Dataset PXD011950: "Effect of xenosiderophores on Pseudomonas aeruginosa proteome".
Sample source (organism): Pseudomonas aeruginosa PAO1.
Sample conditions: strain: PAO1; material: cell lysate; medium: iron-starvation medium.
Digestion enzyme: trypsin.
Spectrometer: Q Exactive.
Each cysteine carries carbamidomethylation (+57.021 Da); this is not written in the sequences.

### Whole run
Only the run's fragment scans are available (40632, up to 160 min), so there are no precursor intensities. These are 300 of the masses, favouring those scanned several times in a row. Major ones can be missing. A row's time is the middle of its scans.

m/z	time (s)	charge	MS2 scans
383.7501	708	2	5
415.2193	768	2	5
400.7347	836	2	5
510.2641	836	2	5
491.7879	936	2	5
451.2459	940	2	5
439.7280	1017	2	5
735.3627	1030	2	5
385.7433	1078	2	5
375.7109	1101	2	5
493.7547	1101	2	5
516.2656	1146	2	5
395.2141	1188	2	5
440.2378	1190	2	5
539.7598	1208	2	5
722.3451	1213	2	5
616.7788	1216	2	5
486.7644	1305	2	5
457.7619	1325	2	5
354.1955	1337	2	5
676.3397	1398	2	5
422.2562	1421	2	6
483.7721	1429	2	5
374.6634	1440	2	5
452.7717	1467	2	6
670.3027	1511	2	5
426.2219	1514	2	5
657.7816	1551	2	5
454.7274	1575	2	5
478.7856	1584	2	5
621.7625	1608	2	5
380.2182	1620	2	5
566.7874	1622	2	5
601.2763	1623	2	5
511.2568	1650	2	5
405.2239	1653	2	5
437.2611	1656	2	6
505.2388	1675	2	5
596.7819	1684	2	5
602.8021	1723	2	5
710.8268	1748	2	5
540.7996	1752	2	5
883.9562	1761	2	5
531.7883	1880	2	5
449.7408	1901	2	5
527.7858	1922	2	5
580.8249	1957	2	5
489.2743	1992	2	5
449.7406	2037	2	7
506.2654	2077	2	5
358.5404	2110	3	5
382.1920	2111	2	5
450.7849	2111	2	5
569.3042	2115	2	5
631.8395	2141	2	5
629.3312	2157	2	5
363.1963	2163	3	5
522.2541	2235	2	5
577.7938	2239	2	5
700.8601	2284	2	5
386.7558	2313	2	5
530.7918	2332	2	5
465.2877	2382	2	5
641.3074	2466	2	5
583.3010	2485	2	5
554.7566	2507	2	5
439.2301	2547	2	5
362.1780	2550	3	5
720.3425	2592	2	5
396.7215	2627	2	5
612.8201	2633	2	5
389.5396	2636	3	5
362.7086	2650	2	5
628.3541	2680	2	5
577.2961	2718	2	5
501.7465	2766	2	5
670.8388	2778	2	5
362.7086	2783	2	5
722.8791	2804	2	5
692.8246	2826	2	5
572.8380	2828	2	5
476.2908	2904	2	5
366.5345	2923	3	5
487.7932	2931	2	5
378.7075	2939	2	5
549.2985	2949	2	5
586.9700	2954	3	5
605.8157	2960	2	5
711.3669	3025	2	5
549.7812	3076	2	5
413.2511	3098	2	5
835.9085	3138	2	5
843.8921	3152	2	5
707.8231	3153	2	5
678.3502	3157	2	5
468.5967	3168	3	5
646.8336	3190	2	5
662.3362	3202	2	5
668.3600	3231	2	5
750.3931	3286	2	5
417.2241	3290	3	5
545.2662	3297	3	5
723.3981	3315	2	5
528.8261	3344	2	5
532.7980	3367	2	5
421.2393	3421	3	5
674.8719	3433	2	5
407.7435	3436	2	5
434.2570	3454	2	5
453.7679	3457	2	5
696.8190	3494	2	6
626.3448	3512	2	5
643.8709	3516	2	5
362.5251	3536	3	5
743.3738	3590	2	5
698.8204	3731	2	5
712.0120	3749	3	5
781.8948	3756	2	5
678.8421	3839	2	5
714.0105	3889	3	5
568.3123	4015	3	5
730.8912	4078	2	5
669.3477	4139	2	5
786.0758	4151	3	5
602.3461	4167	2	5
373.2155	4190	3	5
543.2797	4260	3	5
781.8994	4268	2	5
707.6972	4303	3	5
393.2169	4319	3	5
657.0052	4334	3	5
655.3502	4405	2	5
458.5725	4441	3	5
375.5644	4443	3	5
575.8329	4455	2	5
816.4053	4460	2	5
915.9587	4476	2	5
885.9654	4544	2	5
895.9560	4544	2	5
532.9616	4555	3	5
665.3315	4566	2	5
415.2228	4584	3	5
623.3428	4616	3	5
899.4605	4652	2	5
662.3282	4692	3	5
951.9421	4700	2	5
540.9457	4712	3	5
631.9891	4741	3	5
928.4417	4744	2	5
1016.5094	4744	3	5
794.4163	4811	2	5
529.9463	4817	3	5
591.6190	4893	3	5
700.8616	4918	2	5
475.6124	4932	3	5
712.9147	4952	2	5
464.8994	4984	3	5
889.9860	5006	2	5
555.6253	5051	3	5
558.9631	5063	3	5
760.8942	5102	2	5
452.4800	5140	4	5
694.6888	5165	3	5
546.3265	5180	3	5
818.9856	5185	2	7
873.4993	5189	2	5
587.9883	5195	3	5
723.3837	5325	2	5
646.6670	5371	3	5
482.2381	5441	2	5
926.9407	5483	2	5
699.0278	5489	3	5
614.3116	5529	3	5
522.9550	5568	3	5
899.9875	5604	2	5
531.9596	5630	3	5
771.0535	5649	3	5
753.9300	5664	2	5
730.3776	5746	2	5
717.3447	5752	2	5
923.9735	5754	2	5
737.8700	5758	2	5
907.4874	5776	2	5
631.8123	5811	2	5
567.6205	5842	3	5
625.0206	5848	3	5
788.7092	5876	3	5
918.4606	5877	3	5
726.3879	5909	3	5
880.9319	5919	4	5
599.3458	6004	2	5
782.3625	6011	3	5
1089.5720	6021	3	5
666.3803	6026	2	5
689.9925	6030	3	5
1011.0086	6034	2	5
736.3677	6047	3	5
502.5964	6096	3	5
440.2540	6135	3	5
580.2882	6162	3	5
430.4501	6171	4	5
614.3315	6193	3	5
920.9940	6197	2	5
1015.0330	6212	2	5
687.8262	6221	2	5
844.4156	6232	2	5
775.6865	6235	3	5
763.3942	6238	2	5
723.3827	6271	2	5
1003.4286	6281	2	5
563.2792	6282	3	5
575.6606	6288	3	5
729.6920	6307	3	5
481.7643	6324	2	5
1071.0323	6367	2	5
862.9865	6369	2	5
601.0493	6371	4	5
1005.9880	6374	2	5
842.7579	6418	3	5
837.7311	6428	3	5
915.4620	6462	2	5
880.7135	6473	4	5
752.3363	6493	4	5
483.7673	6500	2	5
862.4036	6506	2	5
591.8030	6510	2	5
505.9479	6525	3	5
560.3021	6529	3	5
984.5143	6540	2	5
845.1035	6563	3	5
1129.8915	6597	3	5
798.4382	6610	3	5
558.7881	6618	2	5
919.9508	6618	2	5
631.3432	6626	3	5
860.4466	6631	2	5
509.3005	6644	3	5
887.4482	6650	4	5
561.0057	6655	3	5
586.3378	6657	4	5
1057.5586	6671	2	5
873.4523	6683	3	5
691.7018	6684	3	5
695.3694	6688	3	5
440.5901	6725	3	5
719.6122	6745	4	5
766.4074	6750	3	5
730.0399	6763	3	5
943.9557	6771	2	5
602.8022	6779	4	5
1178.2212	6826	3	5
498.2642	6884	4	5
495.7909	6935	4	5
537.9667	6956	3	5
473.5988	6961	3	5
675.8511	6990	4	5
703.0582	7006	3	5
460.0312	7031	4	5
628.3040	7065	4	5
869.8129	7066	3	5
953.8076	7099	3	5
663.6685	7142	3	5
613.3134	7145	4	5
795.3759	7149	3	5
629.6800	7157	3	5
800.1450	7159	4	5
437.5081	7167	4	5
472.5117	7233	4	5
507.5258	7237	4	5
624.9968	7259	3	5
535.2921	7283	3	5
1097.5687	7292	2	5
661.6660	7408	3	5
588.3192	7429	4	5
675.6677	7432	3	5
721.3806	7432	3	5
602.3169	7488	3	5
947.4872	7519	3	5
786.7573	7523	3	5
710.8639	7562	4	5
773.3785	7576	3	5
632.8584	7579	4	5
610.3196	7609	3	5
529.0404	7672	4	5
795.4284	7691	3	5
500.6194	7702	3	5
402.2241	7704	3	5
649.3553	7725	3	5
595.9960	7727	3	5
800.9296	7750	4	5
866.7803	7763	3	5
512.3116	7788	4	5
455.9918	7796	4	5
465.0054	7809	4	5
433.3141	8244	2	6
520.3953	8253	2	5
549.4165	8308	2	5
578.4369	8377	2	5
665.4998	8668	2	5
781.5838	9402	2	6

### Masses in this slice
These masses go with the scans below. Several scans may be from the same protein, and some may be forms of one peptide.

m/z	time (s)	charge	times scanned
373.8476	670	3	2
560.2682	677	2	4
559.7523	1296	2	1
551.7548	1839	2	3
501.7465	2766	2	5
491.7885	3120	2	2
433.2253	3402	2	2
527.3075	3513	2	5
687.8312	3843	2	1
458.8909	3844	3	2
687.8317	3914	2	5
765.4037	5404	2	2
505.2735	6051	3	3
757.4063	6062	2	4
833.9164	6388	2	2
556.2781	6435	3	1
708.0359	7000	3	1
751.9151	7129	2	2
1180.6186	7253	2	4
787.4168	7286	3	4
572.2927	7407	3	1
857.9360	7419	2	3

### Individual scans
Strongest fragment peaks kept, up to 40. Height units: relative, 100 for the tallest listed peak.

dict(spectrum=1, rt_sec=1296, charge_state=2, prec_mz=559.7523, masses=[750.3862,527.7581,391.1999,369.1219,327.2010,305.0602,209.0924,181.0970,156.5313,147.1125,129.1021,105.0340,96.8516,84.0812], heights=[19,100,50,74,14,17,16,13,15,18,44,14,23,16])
Proposed peptide: [-17.0265]-QPCSSGKPM[+15.9949]K - 0.90
Peaks accounted for:
- imm K-NH3, 84.08
- y1-H2O, 129.10
- y1, 147.11
- a2, 181.10
- b2, 209.09
- y3-CH4SO, 327.20
- b3, 369.12
- y3, 391.20
- y7, 750.39

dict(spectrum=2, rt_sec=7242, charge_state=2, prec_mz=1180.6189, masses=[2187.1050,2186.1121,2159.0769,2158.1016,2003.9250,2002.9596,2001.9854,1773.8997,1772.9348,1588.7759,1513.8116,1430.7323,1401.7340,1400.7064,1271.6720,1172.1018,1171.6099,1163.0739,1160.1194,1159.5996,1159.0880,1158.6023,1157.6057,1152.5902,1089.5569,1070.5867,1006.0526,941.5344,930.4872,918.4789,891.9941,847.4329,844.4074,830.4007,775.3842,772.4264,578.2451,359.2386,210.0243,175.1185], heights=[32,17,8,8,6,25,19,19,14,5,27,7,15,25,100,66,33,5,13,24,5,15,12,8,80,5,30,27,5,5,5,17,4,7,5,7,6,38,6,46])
Proposed peptide: YGEEVLRIEPMLSAGQVEALR - 0.99
Peaks accounted for:
- y1, 175.12
- y3, 359.24
- b5, 578.25
- y7, 772.43
- b7-NH3, 830.40
- b7, 847.43
- y16++, 891.99
- y9, 930.49
- y17++, 941.53
- y18++, 1006.05
- y19++, 1070.59
- b9, 1089.56
- y11-NH3, 1157.61
- y11-NH3 isotope, 1158.60
- parent-H2O++, 1171.61
- parent-NH3++, 1172.10
- y12, 1271.67
- y13, 1400.71
- b12, 1430.73
- y14, 1513.81
- b14, 1588.78
- b16, 1773.90
- b18, 2001.99
- b20, 2186.11
- b20 isotope, 2187.11

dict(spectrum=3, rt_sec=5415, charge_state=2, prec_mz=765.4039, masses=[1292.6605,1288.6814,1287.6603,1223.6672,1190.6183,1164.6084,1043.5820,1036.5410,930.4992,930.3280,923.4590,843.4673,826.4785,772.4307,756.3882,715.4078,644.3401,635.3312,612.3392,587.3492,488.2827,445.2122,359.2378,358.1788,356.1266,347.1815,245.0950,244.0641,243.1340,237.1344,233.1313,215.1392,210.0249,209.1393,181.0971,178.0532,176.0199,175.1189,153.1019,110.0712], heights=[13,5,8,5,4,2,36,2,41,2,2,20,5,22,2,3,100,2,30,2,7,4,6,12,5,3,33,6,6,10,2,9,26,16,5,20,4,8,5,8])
Against scan 2, the neutral mass is about 830.43 Da lighter. Shared peaks include that scan's y1, y3, y7 and y9.
Proposed peptide: IEPM[+15.9949]LSAGQVEALR - 0.99
Peaks accounted for:
- y1, 175.12
- a2, 215.14
- b2, 243.13
- internal PM[+15.9949], 245.10
- internal PM[+15.9949]L, 358.18
- y3, 359.24
- internal PM[+15.9949]LS, 445.21
- y4, 488.28
- y5, 587.35
- y12-CH4SO++, 612.34
- y12-H2O++, 635.33
- y12++, 644.34
- y6, 715.41
- y7, 772.43
- y8, 843.47
- y9, 930.50
- y10, 1043.58
- y11, 1190.62
- y12-CH4SO, 1223.67
- y12, 1287.66

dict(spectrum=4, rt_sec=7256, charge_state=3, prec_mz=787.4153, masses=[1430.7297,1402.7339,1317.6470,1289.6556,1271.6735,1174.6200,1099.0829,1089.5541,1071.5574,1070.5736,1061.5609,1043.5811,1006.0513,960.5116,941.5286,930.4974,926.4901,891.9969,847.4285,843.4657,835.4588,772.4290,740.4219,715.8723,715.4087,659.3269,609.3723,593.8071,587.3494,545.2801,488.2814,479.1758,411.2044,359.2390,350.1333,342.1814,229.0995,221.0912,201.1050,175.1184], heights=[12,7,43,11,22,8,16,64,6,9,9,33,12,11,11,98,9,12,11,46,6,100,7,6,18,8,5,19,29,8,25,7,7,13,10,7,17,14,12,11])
The same neutral mass as scan 2, at another charge and at about the same time. The peaks in common include that scan's y3, y7, y9, y12, y16++, y17++, y18++ and y19++.
Proposed peptide: YGEEVLRIEPMLSAGQVEALR - 0.99
Peaks accounted for:
- y1, 175.12
- internal PM-CO, 201.11
- b2, 221.09
- internal PM, 229.10
- internal PML, 342.18
- b3, 350.13
- y3, 359.24
- b4, 479.18
- y4, 488.28
- b9++, 545.28
- y5, 587.35
- b10++, 593.81
- b11++, 659.33
- y6, 715.41
- b12++, 715.87
- y7, 772.43
- y15++, 835.46
- y8, 843.47
- b7, 847.43
- y16++, 892.00
- y9, 930.50
- y17++, 941.53
- b8, 960.51
- y18++, 1006.05
- y10, 1043.58
- y19-H2O++, 1061.56
- y19++, 1070.57
- b9, 1089.55
- y20++, 1099.08
- y11, 1174.62
- y12, 1271.67
- a11, 1289.66
- b11, 1317.65
- a12, 1402.73
- b12, 1430.73

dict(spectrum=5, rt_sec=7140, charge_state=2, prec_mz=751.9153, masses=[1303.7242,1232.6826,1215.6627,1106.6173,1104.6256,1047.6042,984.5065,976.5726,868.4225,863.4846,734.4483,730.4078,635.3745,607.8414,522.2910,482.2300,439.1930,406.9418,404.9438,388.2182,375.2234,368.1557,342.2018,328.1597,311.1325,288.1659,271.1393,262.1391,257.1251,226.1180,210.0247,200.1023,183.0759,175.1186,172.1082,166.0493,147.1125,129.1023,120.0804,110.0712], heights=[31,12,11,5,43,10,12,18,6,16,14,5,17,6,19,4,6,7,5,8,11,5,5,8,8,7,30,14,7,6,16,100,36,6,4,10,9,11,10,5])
Proposed peptide: AQAQGALEVLFLDK - 0.99
Peaks accounted for:
- imm F, 120.08
- y1-H2O, 129.10
- y1, 147.11
- a2, 172.11
- b2-NH3, 183.08
- b2, 200.10
- internal AQG, 257.13
- y2, 262.14
- b3, 271.14
- internal QAQ, 328.16
- internal LEV, 342.20
- y3, 375.22
- b5-NH3, 439.19
- y4, 522.29
- y11-H2O++, 607.84
- y5, 635.37
- y6, 734.45
- y7, 863.48
- y8, 976.57
- y9, 1047.60
- y10, 1104.63
- y11-NH3, 1215.66
- y11, 1232.68
- y12, 1303.72

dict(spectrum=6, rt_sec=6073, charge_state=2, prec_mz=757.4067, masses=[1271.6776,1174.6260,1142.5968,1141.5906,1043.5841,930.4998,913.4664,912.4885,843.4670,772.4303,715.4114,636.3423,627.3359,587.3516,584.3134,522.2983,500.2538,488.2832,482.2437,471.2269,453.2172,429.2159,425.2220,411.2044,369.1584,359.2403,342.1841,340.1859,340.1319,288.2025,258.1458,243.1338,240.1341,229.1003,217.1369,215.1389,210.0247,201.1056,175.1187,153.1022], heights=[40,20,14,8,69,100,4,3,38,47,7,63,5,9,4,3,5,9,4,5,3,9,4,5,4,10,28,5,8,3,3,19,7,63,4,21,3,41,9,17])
Compared with scan 3, this peptide measures about 15.99 Da lighter. The peaks in common include that scan's y3, y4, y5, y6, y7, y8, y9 and y10. Moved by the same mass, divided by the ion's charge: that scan's y11 to 1174.63, y12 to 1271.68, y12++ to 636.34.
Proposed peptide: IEPMLSAGQVEALR - 0.99
Peaks accounted for:
- y1, 175.12
- internal PM-CO, 201.11
- a2, 215.14
- internal PM, 229.10
- b2, 243.13
- y2, 288.20
- b3, 340.19
- internal PML, 342.18
- y3, 359.24
- internal PMLS, 429.22
- b4-H2O, 453.22
- b4, 471.23
- y4, 488.28
- internal PMLSA, 500.25
- y10++, 522.30
- b5, 584.31
- y5, 587.35
- y12-H2O++, 627.34
- y12++, 636.34
- y6, 715.41
- y7, 772.43
- y8, 843.47
- y9-H2O, 912.49
- y9-NH3, 913.47
- y9, 930.50
- y10, 1043.58
- y11, 1174.63
- y12, 1271.68

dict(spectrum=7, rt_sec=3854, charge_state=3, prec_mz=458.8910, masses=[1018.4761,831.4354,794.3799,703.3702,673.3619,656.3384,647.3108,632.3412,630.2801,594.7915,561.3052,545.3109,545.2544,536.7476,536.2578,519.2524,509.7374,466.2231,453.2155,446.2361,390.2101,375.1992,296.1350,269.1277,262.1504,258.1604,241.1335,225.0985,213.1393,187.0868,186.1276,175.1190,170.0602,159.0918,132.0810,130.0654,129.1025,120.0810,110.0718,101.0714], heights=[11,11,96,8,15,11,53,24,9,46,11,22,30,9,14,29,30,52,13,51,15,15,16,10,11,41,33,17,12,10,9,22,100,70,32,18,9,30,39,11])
Proposed peptide: WVASHFQEQSR - 0.99
Peaks accounted for:
- imm Q, 101.07
- imm H, 110.07
- imm F, 120.08
- imm W, 159.09
- y1, 175.12
- internal SH, 225.10
- a2, 258.16
- y2, 262.15
- internal ASH, 296.14
- y3, 390.21
- parent-NH3+++, 453.22
- y7++, 466.22
- y8++, 509.74
- y4, 519.25
- y9-H2O++, 536.26
- y9-NH3++, 536.75
- y9++, 545.25
- y10++, 594.79
- y5-NH3, 630.28
- y5, 647.31
- y6, 794.38
- y8, 1018.48
Likely interfering peptide: KSTPFAAQVAAER [z=3] - y3 375.20, y4 446.24, b5 561.31, b6 632.34, y6 673.36, b8 831.44

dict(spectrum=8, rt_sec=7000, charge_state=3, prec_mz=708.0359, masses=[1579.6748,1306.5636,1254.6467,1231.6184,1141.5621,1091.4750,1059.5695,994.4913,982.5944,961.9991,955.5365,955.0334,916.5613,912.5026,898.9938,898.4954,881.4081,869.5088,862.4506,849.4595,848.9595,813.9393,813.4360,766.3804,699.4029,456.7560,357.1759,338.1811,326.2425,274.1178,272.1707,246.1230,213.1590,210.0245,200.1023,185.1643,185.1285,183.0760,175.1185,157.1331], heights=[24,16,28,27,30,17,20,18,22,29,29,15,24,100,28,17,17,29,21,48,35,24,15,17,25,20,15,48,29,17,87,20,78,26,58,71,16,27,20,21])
Relative to scan 5, this peptide measures about 619.27 Da heavier. The peaks in common include scan 5's b2. Moved by the same mass: that scan's y1 to 766.38 (y6 here), y2 to 881.41 (y7 here), y3 to 994.49 (y8 here), y4 to 1141.56 (y9 here), y5 to 1254.65 (y10 here).
Proposed peptide: AQAQGALEVLFLDKQGDYR - 0.99
Peaks accounted for:
- y1, 175.12
- b2-NH3, 183.08
- b2, 200.10
- y2, 338.18
- y6, 766.38
- y15++, 862.45
- y7, 881.41
- y17++, 962.00
- y8, 994.49
- y9, 1141.56
- y10, 1254.65

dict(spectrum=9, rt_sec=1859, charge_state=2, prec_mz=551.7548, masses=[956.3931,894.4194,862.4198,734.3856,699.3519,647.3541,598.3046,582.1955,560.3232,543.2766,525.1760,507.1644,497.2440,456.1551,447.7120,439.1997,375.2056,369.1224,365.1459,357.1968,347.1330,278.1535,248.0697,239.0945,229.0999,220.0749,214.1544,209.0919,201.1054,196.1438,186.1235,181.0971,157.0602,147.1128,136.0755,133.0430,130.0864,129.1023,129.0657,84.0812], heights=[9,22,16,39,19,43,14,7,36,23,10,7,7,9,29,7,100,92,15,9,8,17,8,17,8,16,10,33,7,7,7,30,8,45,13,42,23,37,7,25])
Compared with scan 1, this peptide measures about 15.99 Da lighter. Shared peaks include that scan's b2, b3 and y1. Shifted by that mass: that scan's y3 to 375.21, y7 to 734.39.
Proposed peptide: [-17.0265]-QPCSSGKPMK - 0.99
Peaks accounted for:
- imm K-NH3, 84.08
- y1-H2O, 129.10
- y1-NH3, 130.09
- imm C(cam), 133.04
- y1, 147.11
- a2, 181.10
- internal GK, 186.12
- internal PM-CO, 201.11
- b2, 209.09
- internal CS-CO, 220.07
- internal PM, 229.10
- internal CS, 248.07
- y2, 278.15
- y3-H2O, 357.20
- b3, 369.12
- y3, 375.21
- y8-NH3++, 439.20
- y8++, 447.71
- b4, 456.16
- b5-H2O, 525.18
- y5, 560.32
- b6-H2O, 582.20
- y6, 647.35
- y7, 734.39
- y8, 894.42
- b9, 956.39

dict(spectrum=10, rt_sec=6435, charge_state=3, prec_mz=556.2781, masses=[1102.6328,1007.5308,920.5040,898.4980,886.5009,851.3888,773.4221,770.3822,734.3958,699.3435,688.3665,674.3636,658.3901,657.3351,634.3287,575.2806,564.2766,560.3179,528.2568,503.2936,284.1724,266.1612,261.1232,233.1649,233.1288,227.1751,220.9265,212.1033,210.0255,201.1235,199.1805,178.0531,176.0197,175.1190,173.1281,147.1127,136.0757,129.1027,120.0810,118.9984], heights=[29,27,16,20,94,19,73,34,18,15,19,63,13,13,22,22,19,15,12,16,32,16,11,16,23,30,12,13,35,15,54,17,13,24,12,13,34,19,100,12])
Proposed peptide: NPTSPYSFVNYLHK - 0.99
Peaks accounted for:
- imm F, 120.08
- y1-H2O, 129.10
- imm Y, 136.08
- y1, 147.11
- b2, 212.10
- y2-H2O, 266.16
- y2, 284.17
- internal NYLH, 528.26
- y4, 560.32
- y10++, 634.33
- y5-NH3, 657.34
- y5, 674.36
- y7, 920.50
- y8, 1007.53

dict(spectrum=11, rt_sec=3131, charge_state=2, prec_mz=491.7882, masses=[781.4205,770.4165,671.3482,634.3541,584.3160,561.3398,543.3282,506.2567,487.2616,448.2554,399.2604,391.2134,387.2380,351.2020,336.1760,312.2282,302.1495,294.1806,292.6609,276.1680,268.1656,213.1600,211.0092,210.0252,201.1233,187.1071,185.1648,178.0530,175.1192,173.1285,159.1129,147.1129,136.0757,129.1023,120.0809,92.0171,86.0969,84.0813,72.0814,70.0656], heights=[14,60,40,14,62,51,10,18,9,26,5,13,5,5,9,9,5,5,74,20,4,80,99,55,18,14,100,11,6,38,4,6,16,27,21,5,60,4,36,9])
Proposed peptide: LVVSPGGTPR - 0.99
Peaks accounted for:
- imm P, 70.07
- imm V, 72.08
- imm L/I, 86.10
- internal VS-CO, 159.11
- y1, 175.12
- a2, 185.16
- internal VS, 187.11
- b2, 213.16
- y6++, 292.66
- b3, 312.23
- y7++, 336.18
- b4, 399.26
- y5, 487.26
- y6, 584.32
- y7, 671.35
- y8, 770.42

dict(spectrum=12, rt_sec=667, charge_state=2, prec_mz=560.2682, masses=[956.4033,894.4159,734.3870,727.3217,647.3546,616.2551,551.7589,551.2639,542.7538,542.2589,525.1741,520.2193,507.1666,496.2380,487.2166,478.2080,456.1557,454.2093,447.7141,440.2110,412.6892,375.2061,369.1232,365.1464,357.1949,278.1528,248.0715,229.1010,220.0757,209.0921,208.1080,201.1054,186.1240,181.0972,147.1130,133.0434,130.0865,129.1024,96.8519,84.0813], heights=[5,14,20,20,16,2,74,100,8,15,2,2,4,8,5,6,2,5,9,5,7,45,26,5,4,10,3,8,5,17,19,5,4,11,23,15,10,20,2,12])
Against scan 9, this peptide measures about 17.03 Da heavier. Recurring here: scan 9's y1, y2, y3, y6, y7, y8 and y8++.
Proposed peptide: QPCSSGKPMK - 0.99
Peaks accounted for:
- imm K-NH3, 84.08
- y1-H2O, 129.10
- y1-NH3, 130.09
- imm C(cam), 133.04
- y1, 147.11
- internal GK, 186.12
- internal PM-CO, 201.11
- b2-H2O, 208.11
- b2-NH3, 209.09
- internal CS-CO, 220.08
- internal PM, 229.10
- internal CS, 248.07
- y2, 278.15
- y3-H2O, 357.19
- b3-NH3, 369.12
- y3, 375.21
- b8-H2O++, 412.69
- y8++, 447.71
- b4-NH3, 456.16
- b9-H2O++, 478.21
- b9++, 487.22
- y9++, 496.24
- parent-H2O++, 551.26
- parent-NH3++, 551.76
- y6, 647.35
- b7-H2O, 727.32
- y7, 734.39
- y8, 894.42
- b9-NH3, 956.40

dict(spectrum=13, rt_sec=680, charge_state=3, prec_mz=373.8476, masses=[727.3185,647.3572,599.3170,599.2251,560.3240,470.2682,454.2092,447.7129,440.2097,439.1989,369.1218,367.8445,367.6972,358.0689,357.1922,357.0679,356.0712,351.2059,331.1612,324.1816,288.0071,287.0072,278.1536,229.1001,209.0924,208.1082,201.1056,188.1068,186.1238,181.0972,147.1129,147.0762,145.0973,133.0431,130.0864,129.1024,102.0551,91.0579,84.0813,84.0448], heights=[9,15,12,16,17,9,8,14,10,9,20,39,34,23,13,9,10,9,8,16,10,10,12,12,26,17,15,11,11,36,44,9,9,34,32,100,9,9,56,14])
Same neutral mass as scan 12, in a different charge state and at about the same time. Recurring here: scan 12's y1, y2, y6 and y8++.
Proposed peptide: QPCSSGKPMK - 0.99
Peaks accounted for:
- imm Q-NH3, 84.04
- imm K-NH3, 84.08
- y1-H2O, 129.10
- y1-NH3, 130.09
- imm C(cam), 133.04
- y1, 147.11
- internal GK, 186.12
- y3++, 188.11
- internal PM-CO, 201.11
- b2-H2O, 208.11
- b2-NH3, 209.09
- internal PM, 229.10
- y2, 278.15
- y6++, 324.18
- y9+++, 331.16
- y7++, 367.70
- parent-H2O+++, 367.84
- b3-NH3, 369.12
- y8-NH3++, 439.20
- y8++, 447.71
- y5, 560.32
- b6-H2O, 599.23
- y6, 647.36
- b7-H2O, 727.32

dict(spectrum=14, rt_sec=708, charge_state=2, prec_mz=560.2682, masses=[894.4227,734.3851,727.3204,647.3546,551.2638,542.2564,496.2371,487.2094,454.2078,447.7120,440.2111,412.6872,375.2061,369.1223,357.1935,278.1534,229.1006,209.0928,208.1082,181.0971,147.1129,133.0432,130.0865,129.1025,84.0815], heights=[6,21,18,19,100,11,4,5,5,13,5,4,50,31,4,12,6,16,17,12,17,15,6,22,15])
Same precursor as scan 12. The peaks in common include scan 12's y1, y2, y3, y6, y7, y8, y8++ and y9++.
Proposed peptide: QPCSSGKPMK - 0.99
Peaks accounted for:
- imm K-NH3, 84.08
- y1-H2O, 129.10
- y1-NH3, 130.09
- imm C(cam), 133.04
- y1, 147.11
- b2-H2O, 208.11
- b2-NH3, 209.09
- internal PM, 229.10
- y2, 278.15
- y3-H2O, 357.19
- b3-NH3, 369.12
- y3, 375.21
- b8-H2O++, 412.69
- y8++, 447.71
- y9++, 496.24
- parent-H2O++, 551.26
- y6, 647.35
- b7-H2O, 727.32
- y7, 734.39
- y8, 894.42

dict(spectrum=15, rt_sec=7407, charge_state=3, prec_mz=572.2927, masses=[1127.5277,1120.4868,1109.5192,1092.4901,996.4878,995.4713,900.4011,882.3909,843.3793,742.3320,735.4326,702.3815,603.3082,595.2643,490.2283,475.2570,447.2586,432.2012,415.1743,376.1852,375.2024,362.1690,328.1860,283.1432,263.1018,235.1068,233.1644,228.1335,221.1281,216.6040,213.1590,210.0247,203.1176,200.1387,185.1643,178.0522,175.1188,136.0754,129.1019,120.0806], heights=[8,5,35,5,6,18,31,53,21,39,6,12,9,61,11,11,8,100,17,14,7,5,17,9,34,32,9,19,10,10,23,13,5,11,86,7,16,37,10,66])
Proposed peptide: LVDFINLGTFYPCR - 0.99
Peaks accounted for:
- imm F, 120.08
- imm Y, 136.08
- y1, 175.12
- a2, 185.16
- internal IN-CO, 200.14
- b2, 213.16
- y3++, 216.60
- internal IN, 228.13
- internal DF-CO, 235.11
- internal DF, 263.10
- b3, 328.19
- internal VDF, 362.17
- internal FIN, 375.20
- internal DFI, 376.19
- y3-NH3, 415.17
- y3, 432.20
- a4, 447.26
- b4, 475.26
- internal DFIN, 490.23
- y4, 595.26
- b6, 702.38
- y5, 742.33
- y6, 843.38
- y7-H2O, 882.39
- y7, 900.40
- y8-H2O, 995.47
- y9-H2O, 1109.52
- y9, 1127.53

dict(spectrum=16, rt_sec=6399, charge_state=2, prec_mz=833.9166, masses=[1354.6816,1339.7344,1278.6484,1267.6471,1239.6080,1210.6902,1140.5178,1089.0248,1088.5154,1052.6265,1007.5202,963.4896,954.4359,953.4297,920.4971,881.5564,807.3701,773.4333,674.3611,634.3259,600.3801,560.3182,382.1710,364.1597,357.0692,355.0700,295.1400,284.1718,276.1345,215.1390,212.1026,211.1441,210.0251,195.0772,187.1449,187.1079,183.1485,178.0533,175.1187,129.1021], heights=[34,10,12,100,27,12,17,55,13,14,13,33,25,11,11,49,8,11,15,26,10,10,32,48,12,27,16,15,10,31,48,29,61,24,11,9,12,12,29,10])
The same neutral mass as scan 10, in a different charge state. The peaks in common include scan 10's b2, y2, y4, y5, y7, y8 and y10++.
Proposed peptide: NPTSPYSFVNYLHK - 0.99
Peaks accounted for:
- y1-H2O, 129.10
- b2-NH3, 195.08
- b2, 212.10
- y2, 284.17
- b3-H2O, 295.14
- b4-H2O, 382.17
- y4, 560.32
- y10++, 634.33
- y5, 674.36
- y6, 773.43
- y7, 920.50
- y8, 1007.52
- y10, 1267.65
- y11, 1354.68

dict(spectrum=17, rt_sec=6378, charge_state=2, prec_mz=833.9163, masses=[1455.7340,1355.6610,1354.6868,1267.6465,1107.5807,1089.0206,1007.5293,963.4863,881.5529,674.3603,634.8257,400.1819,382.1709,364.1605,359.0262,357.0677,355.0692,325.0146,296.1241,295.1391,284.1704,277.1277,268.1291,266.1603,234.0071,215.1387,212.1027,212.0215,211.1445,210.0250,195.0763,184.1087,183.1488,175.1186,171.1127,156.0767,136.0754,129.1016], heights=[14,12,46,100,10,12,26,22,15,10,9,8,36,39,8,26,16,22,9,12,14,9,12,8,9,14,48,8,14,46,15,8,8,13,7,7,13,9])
The same precursor as scan 16 and at about the same time. Recurring here: that scan's b2, y2, y5, y8, y10 and y11.
Proposed peptide: NPTSPYSFVNYLHK - 0.90
Peaks accounted for:
- y1-H2O, 129.10
- imm Y, 136.08
- a2, 184.11
- b2-NH3, 195.08
- b2, 212.10
- y2-H2O, 266.16
- y2, 284.17
- b3-H2O, 295.14
- b3-NH3, 296.12
- b4-H2O, 382.17
- b4, 400.18
- y5, 674.36
- y8, 1007.53
- y10, 1267.65
- y11, 1354.69
- y12, 1455.73

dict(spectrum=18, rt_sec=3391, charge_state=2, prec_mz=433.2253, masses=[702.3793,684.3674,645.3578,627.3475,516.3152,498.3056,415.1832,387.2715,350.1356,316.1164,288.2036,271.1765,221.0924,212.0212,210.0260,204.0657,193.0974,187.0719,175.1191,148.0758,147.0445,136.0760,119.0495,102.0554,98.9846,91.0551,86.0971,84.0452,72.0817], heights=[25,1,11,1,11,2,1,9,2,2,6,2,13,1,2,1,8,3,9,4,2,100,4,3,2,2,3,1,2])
Compared with scan 4, the neutral mass is about 1494.79 Da lighter. Recurring here: scan 4's b2, b3 and y1.
Proposed peptide: YGEEVLR - 0.99
Peaks accounted for:
- imm V, 72.08
- imm E-H2O, 84.05
- imm L/I, 86.10
- imm E, 102.06
- imm Y, 136.08
- y1, 175.12
- internal GE, 187.07
- a2, 193.10
- b2, 221.09
- y2-NH3, 271.18
- y2, 288.20
- internal GEE, 316.12
- b3, 350.14
- y3, 387.27
- internal GEEV, 415.18
- y4-H2O, 498.31
- y4, 516.32
- y5-H2O, 627.35
- y5, 645.36
- y6-H2O, 684.37
- y6, 702.38

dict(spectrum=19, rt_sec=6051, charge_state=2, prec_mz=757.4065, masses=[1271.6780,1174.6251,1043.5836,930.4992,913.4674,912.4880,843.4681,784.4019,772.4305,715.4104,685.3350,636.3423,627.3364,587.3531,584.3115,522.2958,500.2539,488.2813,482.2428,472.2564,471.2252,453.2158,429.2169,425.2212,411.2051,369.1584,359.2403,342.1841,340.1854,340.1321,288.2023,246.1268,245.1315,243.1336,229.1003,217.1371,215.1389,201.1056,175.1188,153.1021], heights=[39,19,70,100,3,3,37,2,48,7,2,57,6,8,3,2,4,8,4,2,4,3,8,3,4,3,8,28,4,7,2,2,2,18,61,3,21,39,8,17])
The same precursor as scan 6 and at about the same time. The peaks in common include scan 6's y7, y8, y9, y10, y10++, y11, y12 and y12++.
Proposed peptide: IEPMLSAGQVEALR - 0.99
Peaks accounted for:
- y1, 175.12
- internal PM-CO, 201.11
- a2, 215.14
- internal ML-CO, 217.14
- internal PM, 229.10
- b2, 243.13
- internal ML, 245.13
- y2, 288.20
- b3, 340.19
- internal PML, 342.18
- y3, 359.24
- internal PMLS, 429.22
- b4-H2O, 453.22
- b4, 471.23
- y4, 488.28
- internal PMLSA, 500.25
- y10++, 522.30
- b5, 584.31
- y5, 587.35
- y12-H2O++, 627.34
- y12++, 636.34
- y6, 715.41
- y7, 772.43
- y8, 843.47
- y9-H2O, 912.49
- y9-NH3, 913.47
- y9, 930.50
- y10, 1043.58
- y11, 1174.63
- y12, 1271.68

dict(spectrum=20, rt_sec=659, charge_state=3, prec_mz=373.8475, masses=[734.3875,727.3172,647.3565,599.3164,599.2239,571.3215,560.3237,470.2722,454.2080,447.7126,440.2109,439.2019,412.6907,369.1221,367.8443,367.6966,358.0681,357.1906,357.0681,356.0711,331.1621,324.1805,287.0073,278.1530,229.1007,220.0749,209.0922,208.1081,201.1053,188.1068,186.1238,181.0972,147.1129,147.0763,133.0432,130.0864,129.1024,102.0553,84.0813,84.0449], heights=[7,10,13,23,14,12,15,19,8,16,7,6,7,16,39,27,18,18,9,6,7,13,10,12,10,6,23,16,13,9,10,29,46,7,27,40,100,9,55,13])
Same precursor as scan 13 and at about the same time. The peaks in common include scan 13's y2, y3++, y5, y6, y6++, y7++, y8++ and y9+++.
Proposed peptide: QPCSSGKPMK - 0.99
Peaks accounted for:
- imm Q-NH3, 84.04
- imm K-NH3, 84.08
- y1-H2O, 129.10
- y1-NH3, 130.09
- imm C(cam), 133.04
- y1, 147.11
- internal GK, 186.12
- y3++, 188.11
- internal PM-CO, 201.11
- b2-H2O, 208.11
- b2-NH3, 209.09
- internal PM, 229.10
- y2, 278.15
- y6++, 324.18
- y9+++, 331.16
- y7++, 367.70
- parent-H2O+++, 367.84
- b3-NH3, 369.12
- b8-H2O++, 412.69
- y8-NH3++, 439.20
- y8++, 447.71
- y5, 560.32
- b6-H2O, 599.22
- y6, 647.36
- b7-H2O, 727.32
- y7, 734.39

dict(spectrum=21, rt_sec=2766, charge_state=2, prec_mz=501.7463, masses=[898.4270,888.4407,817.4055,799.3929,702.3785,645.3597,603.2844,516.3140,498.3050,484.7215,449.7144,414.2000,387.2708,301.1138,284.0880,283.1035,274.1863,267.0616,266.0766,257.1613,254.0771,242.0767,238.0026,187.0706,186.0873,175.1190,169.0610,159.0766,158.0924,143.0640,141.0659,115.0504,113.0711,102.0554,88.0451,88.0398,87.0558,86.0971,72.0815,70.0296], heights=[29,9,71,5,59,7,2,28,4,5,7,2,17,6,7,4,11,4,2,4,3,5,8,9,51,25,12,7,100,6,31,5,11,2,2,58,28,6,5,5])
Proposed peptide: NADGEELVR - 0.99
Peaks accounted for:
- imm V, 72.08
- imm L/I, 86.10
- a1, 87.06
- imm D, 88.04
- imm E, 102.06
- a2, 158.09
- internal AD-CO, 159.08
- b2-NH3, 169.06
- y1, 175.12
- b2, 186.09
- internal AD, 187.07
- y2-NH3, 257.16
- y2, 274.19
- b3-H2O, 283.10
- b3-NH3, 284.09
- b3, 301.11
- y3, 387.27
- y4-H2O, 498.31
- y4, 516.31
- y5, 645.36
- y6, 702.38
- y7-H2O, 799.39
- y7, 817.41
- y8, 888.44

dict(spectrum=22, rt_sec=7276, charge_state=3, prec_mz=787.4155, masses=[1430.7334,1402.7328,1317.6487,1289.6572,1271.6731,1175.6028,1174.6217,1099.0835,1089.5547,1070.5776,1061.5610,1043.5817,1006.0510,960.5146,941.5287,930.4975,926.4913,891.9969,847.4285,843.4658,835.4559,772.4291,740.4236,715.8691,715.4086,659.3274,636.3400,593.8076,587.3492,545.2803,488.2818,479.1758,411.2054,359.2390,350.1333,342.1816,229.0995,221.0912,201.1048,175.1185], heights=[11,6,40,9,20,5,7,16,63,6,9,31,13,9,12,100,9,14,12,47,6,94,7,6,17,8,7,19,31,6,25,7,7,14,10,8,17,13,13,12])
The same precursor as scan 4 and at about the same time. The peaks in common include scan 4's y11, y12, y15++, y16++, y17++, y18++, y19++ and y20++.
Proposed peptide: YGEEVLRIEPMLSAGQVEALR - 0.99
Peaks accounted for:
- y1, 175.12
- internal PM-CO, 201.10
- b2, 221.09
- internal PM, 229.10
- internal PML, 342.18
- b3, 350.13
- y3, 359.24
- b4, 479.18
- y4, 488.28
- b9++, 545.28
- y5, 587.35
- b10++, 593.81
- y12++, 636.34
- b11++, 659.33
- y6, 715.41
- b12++, 715.87
- y7, 772.43
- y15++, 835.46
- y8, 843.47
- b7, 847.43
- y16++, 892.00
- y9, 930.50
- y17++, 941.53
- b8, 960.51
- y18++, 1006.05
- y10, 1043.58
- y19-H2O++, 1061.56
- y19++, 1070.58
- b9, 1089.55
- y20++, 1099.08
- y11, 1174.62
- y12, 1271.67
- a11, 1289.66
- b11, 1317.65
- a12, 1402.73
- b12, 1430.73

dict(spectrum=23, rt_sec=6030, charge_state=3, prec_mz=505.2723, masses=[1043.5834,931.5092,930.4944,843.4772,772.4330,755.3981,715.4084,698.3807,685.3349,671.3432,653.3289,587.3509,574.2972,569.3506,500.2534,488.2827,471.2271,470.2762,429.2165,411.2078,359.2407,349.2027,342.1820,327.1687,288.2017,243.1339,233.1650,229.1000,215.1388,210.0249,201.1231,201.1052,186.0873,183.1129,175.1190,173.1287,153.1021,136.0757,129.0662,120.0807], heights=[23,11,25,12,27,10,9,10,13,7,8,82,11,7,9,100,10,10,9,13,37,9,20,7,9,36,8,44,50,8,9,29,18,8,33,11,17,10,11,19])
Same neutral mass as scan 19, in a different charge state and at about the same time. Recurring here: scan 19's y2, y3, y4, y5, y6, y7, y9 and y10.
Proposed peptide: IEPMLSAGQVEALR - 0.99
Peaks accounted for:
- internal AG, 129.07
- internal LS-CO, 173.13
- y1, 175.12
- internal LS-H2O, 183.11
- internal GQ, 186.09
- internal PM-CO, 201.11
- internal LS, 201.12
- a2, 215.14
- internal PM, 229.10
- b2, 243.13
- y2, 288.20
- internal PML, 342.18
- y6-H2O++, 349.20
- y3, 359.24
- internal PMLS, 429.22
- y4-H2O, 470.28
- b4, 471.23
- y4, 488.28
- internal PMLSA, 500.25
- y5, 587.35
- b6-H2O, 653.33
- b6, 671.34
- y6-NH3, 698.38
- y6, 715.41
- y7-NH3, 755.40
- y7, 772.43
- y9, 930.49
- y10, 1043.58

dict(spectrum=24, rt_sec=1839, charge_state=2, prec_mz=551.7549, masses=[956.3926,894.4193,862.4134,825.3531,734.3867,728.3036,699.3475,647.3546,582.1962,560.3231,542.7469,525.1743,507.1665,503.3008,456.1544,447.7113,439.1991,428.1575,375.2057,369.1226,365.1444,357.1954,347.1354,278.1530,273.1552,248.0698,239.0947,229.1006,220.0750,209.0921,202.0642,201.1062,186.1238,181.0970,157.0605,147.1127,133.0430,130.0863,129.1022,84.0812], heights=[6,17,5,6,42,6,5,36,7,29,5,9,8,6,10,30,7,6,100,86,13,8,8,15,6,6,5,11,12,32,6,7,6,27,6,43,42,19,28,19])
The same precursor as scan 9 and at about the same time. Recurring here: scan 9's y1, y2, y3, y5, y6, y7, y8 and y8++.
Proposed peptide: [-17.0265]-QPCSSGKPMK - 0.99
Peaks accounted for:
- imm K-NH3, 84.08
- y1-H2O, 129.10
- y1-NH3, 130.09
- imm C(cam), 133.04
- y1, 147.11
- a2, 181.10
- internal GK, 186.12
- internal PM-CO, 201.11
- b2, 209.09
- internal CS-CO, 220.08
- internal PM, 229.10
- internal CS, 248.07
- internal SGK, 273.16
- y2, 278.15
- y3-H2O, 357.20
- b3, 369.12
- y3, 375.21
- a4, 428.16
- y8-NH3++, 439.20
- y8++, 447.71
- b4, 456.15
- y4, 503.30
- b5-H2O, 525.17
- parent-H2O++, 542.75
- y5, 560.32
- b6-H2O, 582.20
- y6, 647.35
- b7, 728.30
- y7, 734.39
- b8, 825.35
- y8, 894.42
- b9, 956.39

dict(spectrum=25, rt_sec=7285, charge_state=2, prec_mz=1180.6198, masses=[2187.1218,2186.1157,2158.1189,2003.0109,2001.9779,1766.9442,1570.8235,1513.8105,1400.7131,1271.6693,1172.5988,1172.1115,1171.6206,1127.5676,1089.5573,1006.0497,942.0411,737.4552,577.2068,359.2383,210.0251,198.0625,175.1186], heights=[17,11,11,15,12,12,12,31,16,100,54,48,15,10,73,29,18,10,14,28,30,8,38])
The same neutral mass as scan 22, in a different charge state and at about the same time. Recurring here: that scan's b9, y1, y3, y12 and y18++.
Proposed peptide: YGEEVLRIEPMLSAGQVEALR - 0.90
Peaks accounted for:
- y1, 175.12
- y3, 359.24
- y18++, 1006.05
- b9, 1089.56
- parent-H2O++, 1171.62
- parent-NH3++, 1172.11
- y12, 1271.67
- y13, 1400.71
- y14, 1513.81
- b18, 2001.98
- a20, 2158.12
- b20, 2186.12
- b20 isotope, 2187.12

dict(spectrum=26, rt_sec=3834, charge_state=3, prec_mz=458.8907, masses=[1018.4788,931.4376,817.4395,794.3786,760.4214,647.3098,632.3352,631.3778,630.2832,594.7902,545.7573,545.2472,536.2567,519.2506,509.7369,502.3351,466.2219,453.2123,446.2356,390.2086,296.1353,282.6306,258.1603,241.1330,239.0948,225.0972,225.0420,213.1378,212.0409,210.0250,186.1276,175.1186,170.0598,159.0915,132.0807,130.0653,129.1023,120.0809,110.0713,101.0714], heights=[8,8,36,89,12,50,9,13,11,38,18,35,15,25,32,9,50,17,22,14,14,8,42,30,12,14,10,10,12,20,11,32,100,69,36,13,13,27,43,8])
The same precursor as scan 7 and at about the same time. Shared peaks include that scan's y1, y3, y4, y5, y6, y7++, y8++ and y10++.
Proposed peptide: WVASHFQEQSR - 0.99
Peaks accounted for:
- imm Q, 101.07
- imm H, 110.07
- imm F, 120.08
- imm W, 159.09
- y1, 175.12
- internal SH, 225.10
- a2, 258.16
- internal ASH, 296.14
- y3, 390.21
- parent-NH3+++, 453.21
- y7++, 466.22
- y8++, 509.74
- y4, 519.25
- y9-H2O++, 536.26
- y10++, 594.79
- y5-NH3, 630.28
- y5, 647.31
- y6, 794.38
- y7, 931.44

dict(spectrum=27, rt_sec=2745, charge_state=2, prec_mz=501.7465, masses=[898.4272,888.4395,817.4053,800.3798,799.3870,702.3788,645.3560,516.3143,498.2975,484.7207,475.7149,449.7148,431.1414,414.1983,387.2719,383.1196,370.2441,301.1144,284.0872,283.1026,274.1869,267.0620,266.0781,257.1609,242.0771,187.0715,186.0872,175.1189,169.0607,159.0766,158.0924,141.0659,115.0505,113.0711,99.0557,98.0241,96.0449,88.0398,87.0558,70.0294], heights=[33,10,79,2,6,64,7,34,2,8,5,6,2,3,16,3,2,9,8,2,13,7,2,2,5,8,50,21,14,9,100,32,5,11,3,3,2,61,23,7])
Same precursor as scan 21 and at about the same time. Recurring here: scan 21's y1, y2, y3, y4, y5, y6, y7 and y8.
Proposed peptide: NADGEELVR - 0.99
Peaks accounted for:
- a1, 87.06
- imm D, 88.04
- a2, 158.09
- internal AD-CO, 159.08
- b2-NH3, 169.06
- y1, 175.12
- b2, 186.09
- internal AD, 187.07
- y2-NH3, 257.16
- y2, 274.19
- b3-H2O, 283.10
- b3-NH3, 284.09
- b3, 301.11
- y3-NH3, 370.24
- y3, 387.27
- internal DGEE, 431.14
- y4, 516.31
- y5, 645.36
- y6, 702.38
- y7-H2O, 799.39
- y7-NH3, 800.38
- y7, 817.41
- y8, 888.44

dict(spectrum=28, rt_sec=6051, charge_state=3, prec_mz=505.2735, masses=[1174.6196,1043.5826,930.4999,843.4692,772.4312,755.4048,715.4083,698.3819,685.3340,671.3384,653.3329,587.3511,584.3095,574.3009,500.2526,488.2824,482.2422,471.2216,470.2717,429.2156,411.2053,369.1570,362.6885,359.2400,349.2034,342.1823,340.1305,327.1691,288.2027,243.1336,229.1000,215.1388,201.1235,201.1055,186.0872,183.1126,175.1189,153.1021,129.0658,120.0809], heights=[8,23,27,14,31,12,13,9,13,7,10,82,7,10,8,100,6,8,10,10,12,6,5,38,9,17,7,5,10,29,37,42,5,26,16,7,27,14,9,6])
The same neutral mass as scan 6, in a different charge state and at about the same time. The peaks in common include scan 6's y4, y5, y6, y7, y8, y9, y10 and y11.
Proposed peptide: IEPMLSAGQVEALR - 0.99
Peaks accounted for:
- internal AG, 129.07
- y1, 175.12
- internal LS-H2O, 183.11
- internal GQ, 186.09
- internal PM-CO, 201.11
- internal LS, 201.12
- a2, 215.14
- internal PM, 229.10
- b2, 243.13
- y2, 288.20
- internal PML, 342.18
- y6-H2O++, 349.20
- y3, 359.24
- internal PMLS, 429.22
- y4-H2O, 470.27
- b4, 471.22
- y4, 488.28
- internal PMLSA, 500.25
- b5, 584.31
- y5, 587.35
- b6-H2O, 653.33
- b6, 671.34
- y6-NH3, 698.38
- y6, 715.41
- y7-NH3, 755.40
- y7, 772.43
- y8, 843.47
- y9, 930.50
- y10, 1043.58
- y11, 1174.62

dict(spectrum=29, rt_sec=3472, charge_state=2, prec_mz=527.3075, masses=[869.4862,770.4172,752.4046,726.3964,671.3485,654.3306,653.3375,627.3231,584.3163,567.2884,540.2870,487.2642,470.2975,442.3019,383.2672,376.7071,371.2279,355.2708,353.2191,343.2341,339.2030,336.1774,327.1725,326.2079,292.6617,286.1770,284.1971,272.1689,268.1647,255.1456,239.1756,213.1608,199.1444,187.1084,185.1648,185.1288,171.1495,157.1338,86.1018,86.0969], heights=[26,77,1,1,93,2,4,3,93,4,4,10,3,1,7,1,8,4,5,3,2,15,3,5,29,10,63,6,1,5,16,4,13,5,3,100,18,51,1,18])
Against scan 11, this peptide measures about 71.04 Da heavier. Shared peaks include that scan's y5, y6, y6++, y7, y7++ and y8. Shifted by that mass: scan 11's b2 to 284.20 (b3 here), b3 to 383.27 (b4 here), b4 to 470.30 (b5 here).
Proposed peptide: ALVVSPGGTPR - 0.99
Peaks accounted for:
- imm L/I, 86.10
- a2, 157.13
- internal VV-CO, 171.15
- b2, 185.13
- internal LV-CO, 185.16
- internal VS, 187.11
- internal VV, 199.14
- internal LV, 213.16
- y2-NH3, 255.15
- internal VVS-H2O, 268.16
- y2, 272.17
- b3, 284.20
- internal VVS, 286.18
- y6++, 292.66
- y7-H2O++, 327.17
- y7++, 336.18
- a4, 355.27
- y8-H2O++, 376.71
- b4, 383.27
- a5, 442.30
- b5, 470.30
- y5, 487.26
- y6-NH3, 567.29
- y6, 584.32
- y7-H2O, 653.34
- y7, 671.35
- y8-H2O, 752.40
- y8, 770.42
- y9, 869.49

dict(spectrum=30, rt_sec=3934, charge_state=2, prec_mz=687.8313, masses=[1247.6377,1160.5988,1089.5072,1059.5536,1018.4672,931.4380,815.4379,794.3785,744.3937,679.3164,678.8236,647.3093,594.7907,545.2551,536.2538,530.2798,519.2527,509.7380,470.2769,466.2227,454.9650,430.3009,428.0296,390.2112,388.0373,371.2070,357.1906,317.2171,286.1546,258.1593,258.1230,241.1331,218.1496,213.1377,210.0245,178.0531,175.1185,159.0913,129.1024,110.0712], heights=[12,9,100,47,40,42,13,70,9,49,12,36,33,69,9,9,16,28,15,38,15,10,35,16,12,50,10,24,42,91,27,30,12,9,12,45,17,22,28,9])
The same neutral mass as scan 26, at another charge, but 2 min later. Shared peaks include that scan's y3, y4, y5, y6, y7, y7++, y8++ and y10++.
Proposed peptide: WVASHFQEQSR - 0.99
Peaks accounted for:
- imm H, 110.07
- imm W, 159.09
- y1, 175.12
- a2, 258.16
- b2, 286.15
- b3, 357.19
- y3, 390.21
- y7++, 466.22
- y8++, 509.74
- y4, 519.25
- y9-H2O++, 536.25
- y9++, 545.26
- y10++, 594.79
- y5, 647.31
- parent-H2O++, 678.82
- parent-NH3++, 679.32
- y6, 794.38
- y7, 931.44
- y8, 1018.47
- y9, 1089.51

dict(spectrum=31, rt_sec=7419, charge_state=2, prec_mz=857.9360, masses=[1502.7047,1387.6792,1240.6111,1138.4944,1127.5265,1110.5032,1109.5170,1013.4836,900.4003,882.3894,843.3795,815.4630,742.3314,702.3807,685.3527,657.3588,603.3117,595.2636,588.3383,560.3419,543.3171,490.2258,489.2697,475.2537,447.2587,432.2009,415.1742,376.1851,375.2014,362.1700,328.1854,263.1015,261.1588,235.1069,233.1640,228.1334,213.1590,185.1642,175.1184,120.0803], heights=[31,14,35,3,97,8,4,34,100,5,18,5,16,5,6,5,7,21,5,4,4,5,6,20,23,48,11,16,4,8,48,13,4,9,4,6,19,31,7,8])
Same neutral mass as scan 15, in a different charge state and at about the same time. Shared peaks include scan 15's b6, y1, y3, y4, y5, y6, y7 and y9.
Proposed peptide: LVDFINLGTFYPCR - 0.99
Peaks accounted for:
- imm F, 120.08
- y1, 175.12
- a2, 185.16
- b2, 213.16
- internal IN, 228.13
- internal FI-CO, 233.16
- internal DF-CO, 235.11
- internal FI, 261.16
- internal DF, 263.10
- b3, 328.19
- internal VDF, 362.17
- internal FIN, 375.20
- internal DFI, 376.19
- y3-NH3, 415.17
- y3, 432.20
- a4, 447.26
- b4, 475.25
- internal DFIN, 490.23
- a5, 560.34
- b5, 588.34
- y4, 595.26
- b6-NH3, 685.35
- b6, 702.38
- y5, 742.33
- b7, 815.46
- y6, 843.38
- y7-H2O, 882.39
- y7, 900.40
- y8, 1013.48
- y9-H2O, 1109.52
- y9-NH3, 1110.50
- y9, 1127.53
- y10, 1240.61
- y11, 1387.68
- y12, 1502.70

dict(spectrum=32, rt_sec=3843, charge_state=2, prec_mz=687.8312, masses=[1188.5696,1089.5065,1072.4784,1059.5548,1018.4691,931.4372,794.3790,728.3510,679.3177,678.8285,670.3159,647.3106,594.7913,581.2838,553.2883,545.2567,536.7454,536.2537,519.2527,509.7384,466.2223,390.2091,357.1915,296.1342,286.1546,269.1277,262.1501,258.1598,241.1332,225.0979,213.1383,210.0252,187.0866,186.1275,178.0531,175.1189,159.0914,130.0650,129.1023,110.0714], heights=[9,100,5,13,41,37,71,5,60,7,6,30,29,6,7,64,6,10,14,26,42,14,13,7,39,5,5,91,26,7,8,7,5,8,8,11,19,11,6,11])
Same precursor as scan 30, but 2 min earlier. Shared peaks include that scan's y6, y7, y7++, y8, y8++, y9, y9++ and y10++.
Proposed peptide: WVASHFQEQSR - 0.99
Peaks accounted for:
- imm H, 110.07
- imm W, 159.09
- y1, 175.12
- internal SH, 225.10
- a2, 258.16
- y2, 262.15
- b2, 286.15
- internal ASH, 296.13
- b3, 357.19
- y3, 390.21
- y7++, 466.22
- y8++, 509.74
- y4, 519.25
- y9-H2O++, 536.25
- y9-NH3++, 536.75
- y9++, 545.26
- a5, 553.29
- b5, 581.28
- y10++, 594.79
- y5, 647.31
- parent-H2O++, 678.83
- parent-NH3++, 679.32
- b6, 728.35
- y6, 794.38
- y7, 931.44
- y8, 1018.47
- y9-NH3, 1072.48
- y9, 1089.51
- y10, 1188.57

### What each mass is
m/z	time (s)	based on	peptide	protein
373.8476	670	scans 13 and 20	QPCSSGKPMK	pvdA
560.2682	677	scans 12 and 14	QPCSSGKPMK	pvdA
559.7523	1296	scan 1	[-17.0265]-QPCSSGKPM[+15.9949]K	pvdA
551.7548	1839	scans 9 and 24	[-17.0265]-QPCSSGKPMK	pvdA
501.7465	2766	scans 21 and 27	NADGEELVR	pvdA
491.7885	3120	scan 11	LVVSPGGTPR	pvdA
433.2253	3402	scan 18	YGEEVLR	pvdA
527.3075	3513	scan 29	ALVVSPGGTPR	pvdA
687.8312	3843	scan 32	WVASHFQEQSR	pvdA
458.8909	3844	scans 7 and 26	WVASHFQEQSR	pvdA
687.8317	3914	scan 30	WVASHFQEQSR	pvdA
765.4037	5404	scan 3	IEPM[+15.9949]LSAGQVEALR	pvdA
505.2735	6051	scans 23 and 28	IEPMLSAGQVEALR	pvdA
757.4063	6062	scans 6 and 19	IEPMLSAGQVEALR	pvdA
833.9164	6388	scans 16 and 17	NPTSPYSFVNYLHK	pvdA
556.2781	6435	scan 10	NPTSPYSFVNYLHK	pvdA
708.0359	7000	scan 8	AQAQGALEVLFLDKQGDYR	pvdA
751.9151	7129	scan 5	AQAQGALEVLFLDK	pvdA
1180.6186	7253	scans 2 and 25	YGEEVLRIEPMLSAGQVEALR	pvdA
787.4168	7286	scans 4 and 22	YGEEVLRIEPMLSAGQVEALR	pvdA
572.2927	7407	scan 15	LVDFINLGTFYPCR	pvdA
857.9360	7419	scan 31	LVDFINLGTFYPCR	pvdA

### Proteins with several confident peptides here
- Scans 1, 2, 3, 4, 5, 6, 7, 8, 9, 10, 11, 12, 13, 14, 15, 16, 17, 18, 19, 20, 21, 22, 23, 24, 25, 26, 27, 28, 29, 30, 31 and 32: 12 peptides of L-ornithine N(5)-monooxygenase (pvdA, Q51548). These scans cover residues 33-51, 76-89, 93-106, 115-146, 151-159, 163-173 and 200-209 of its 443 residues.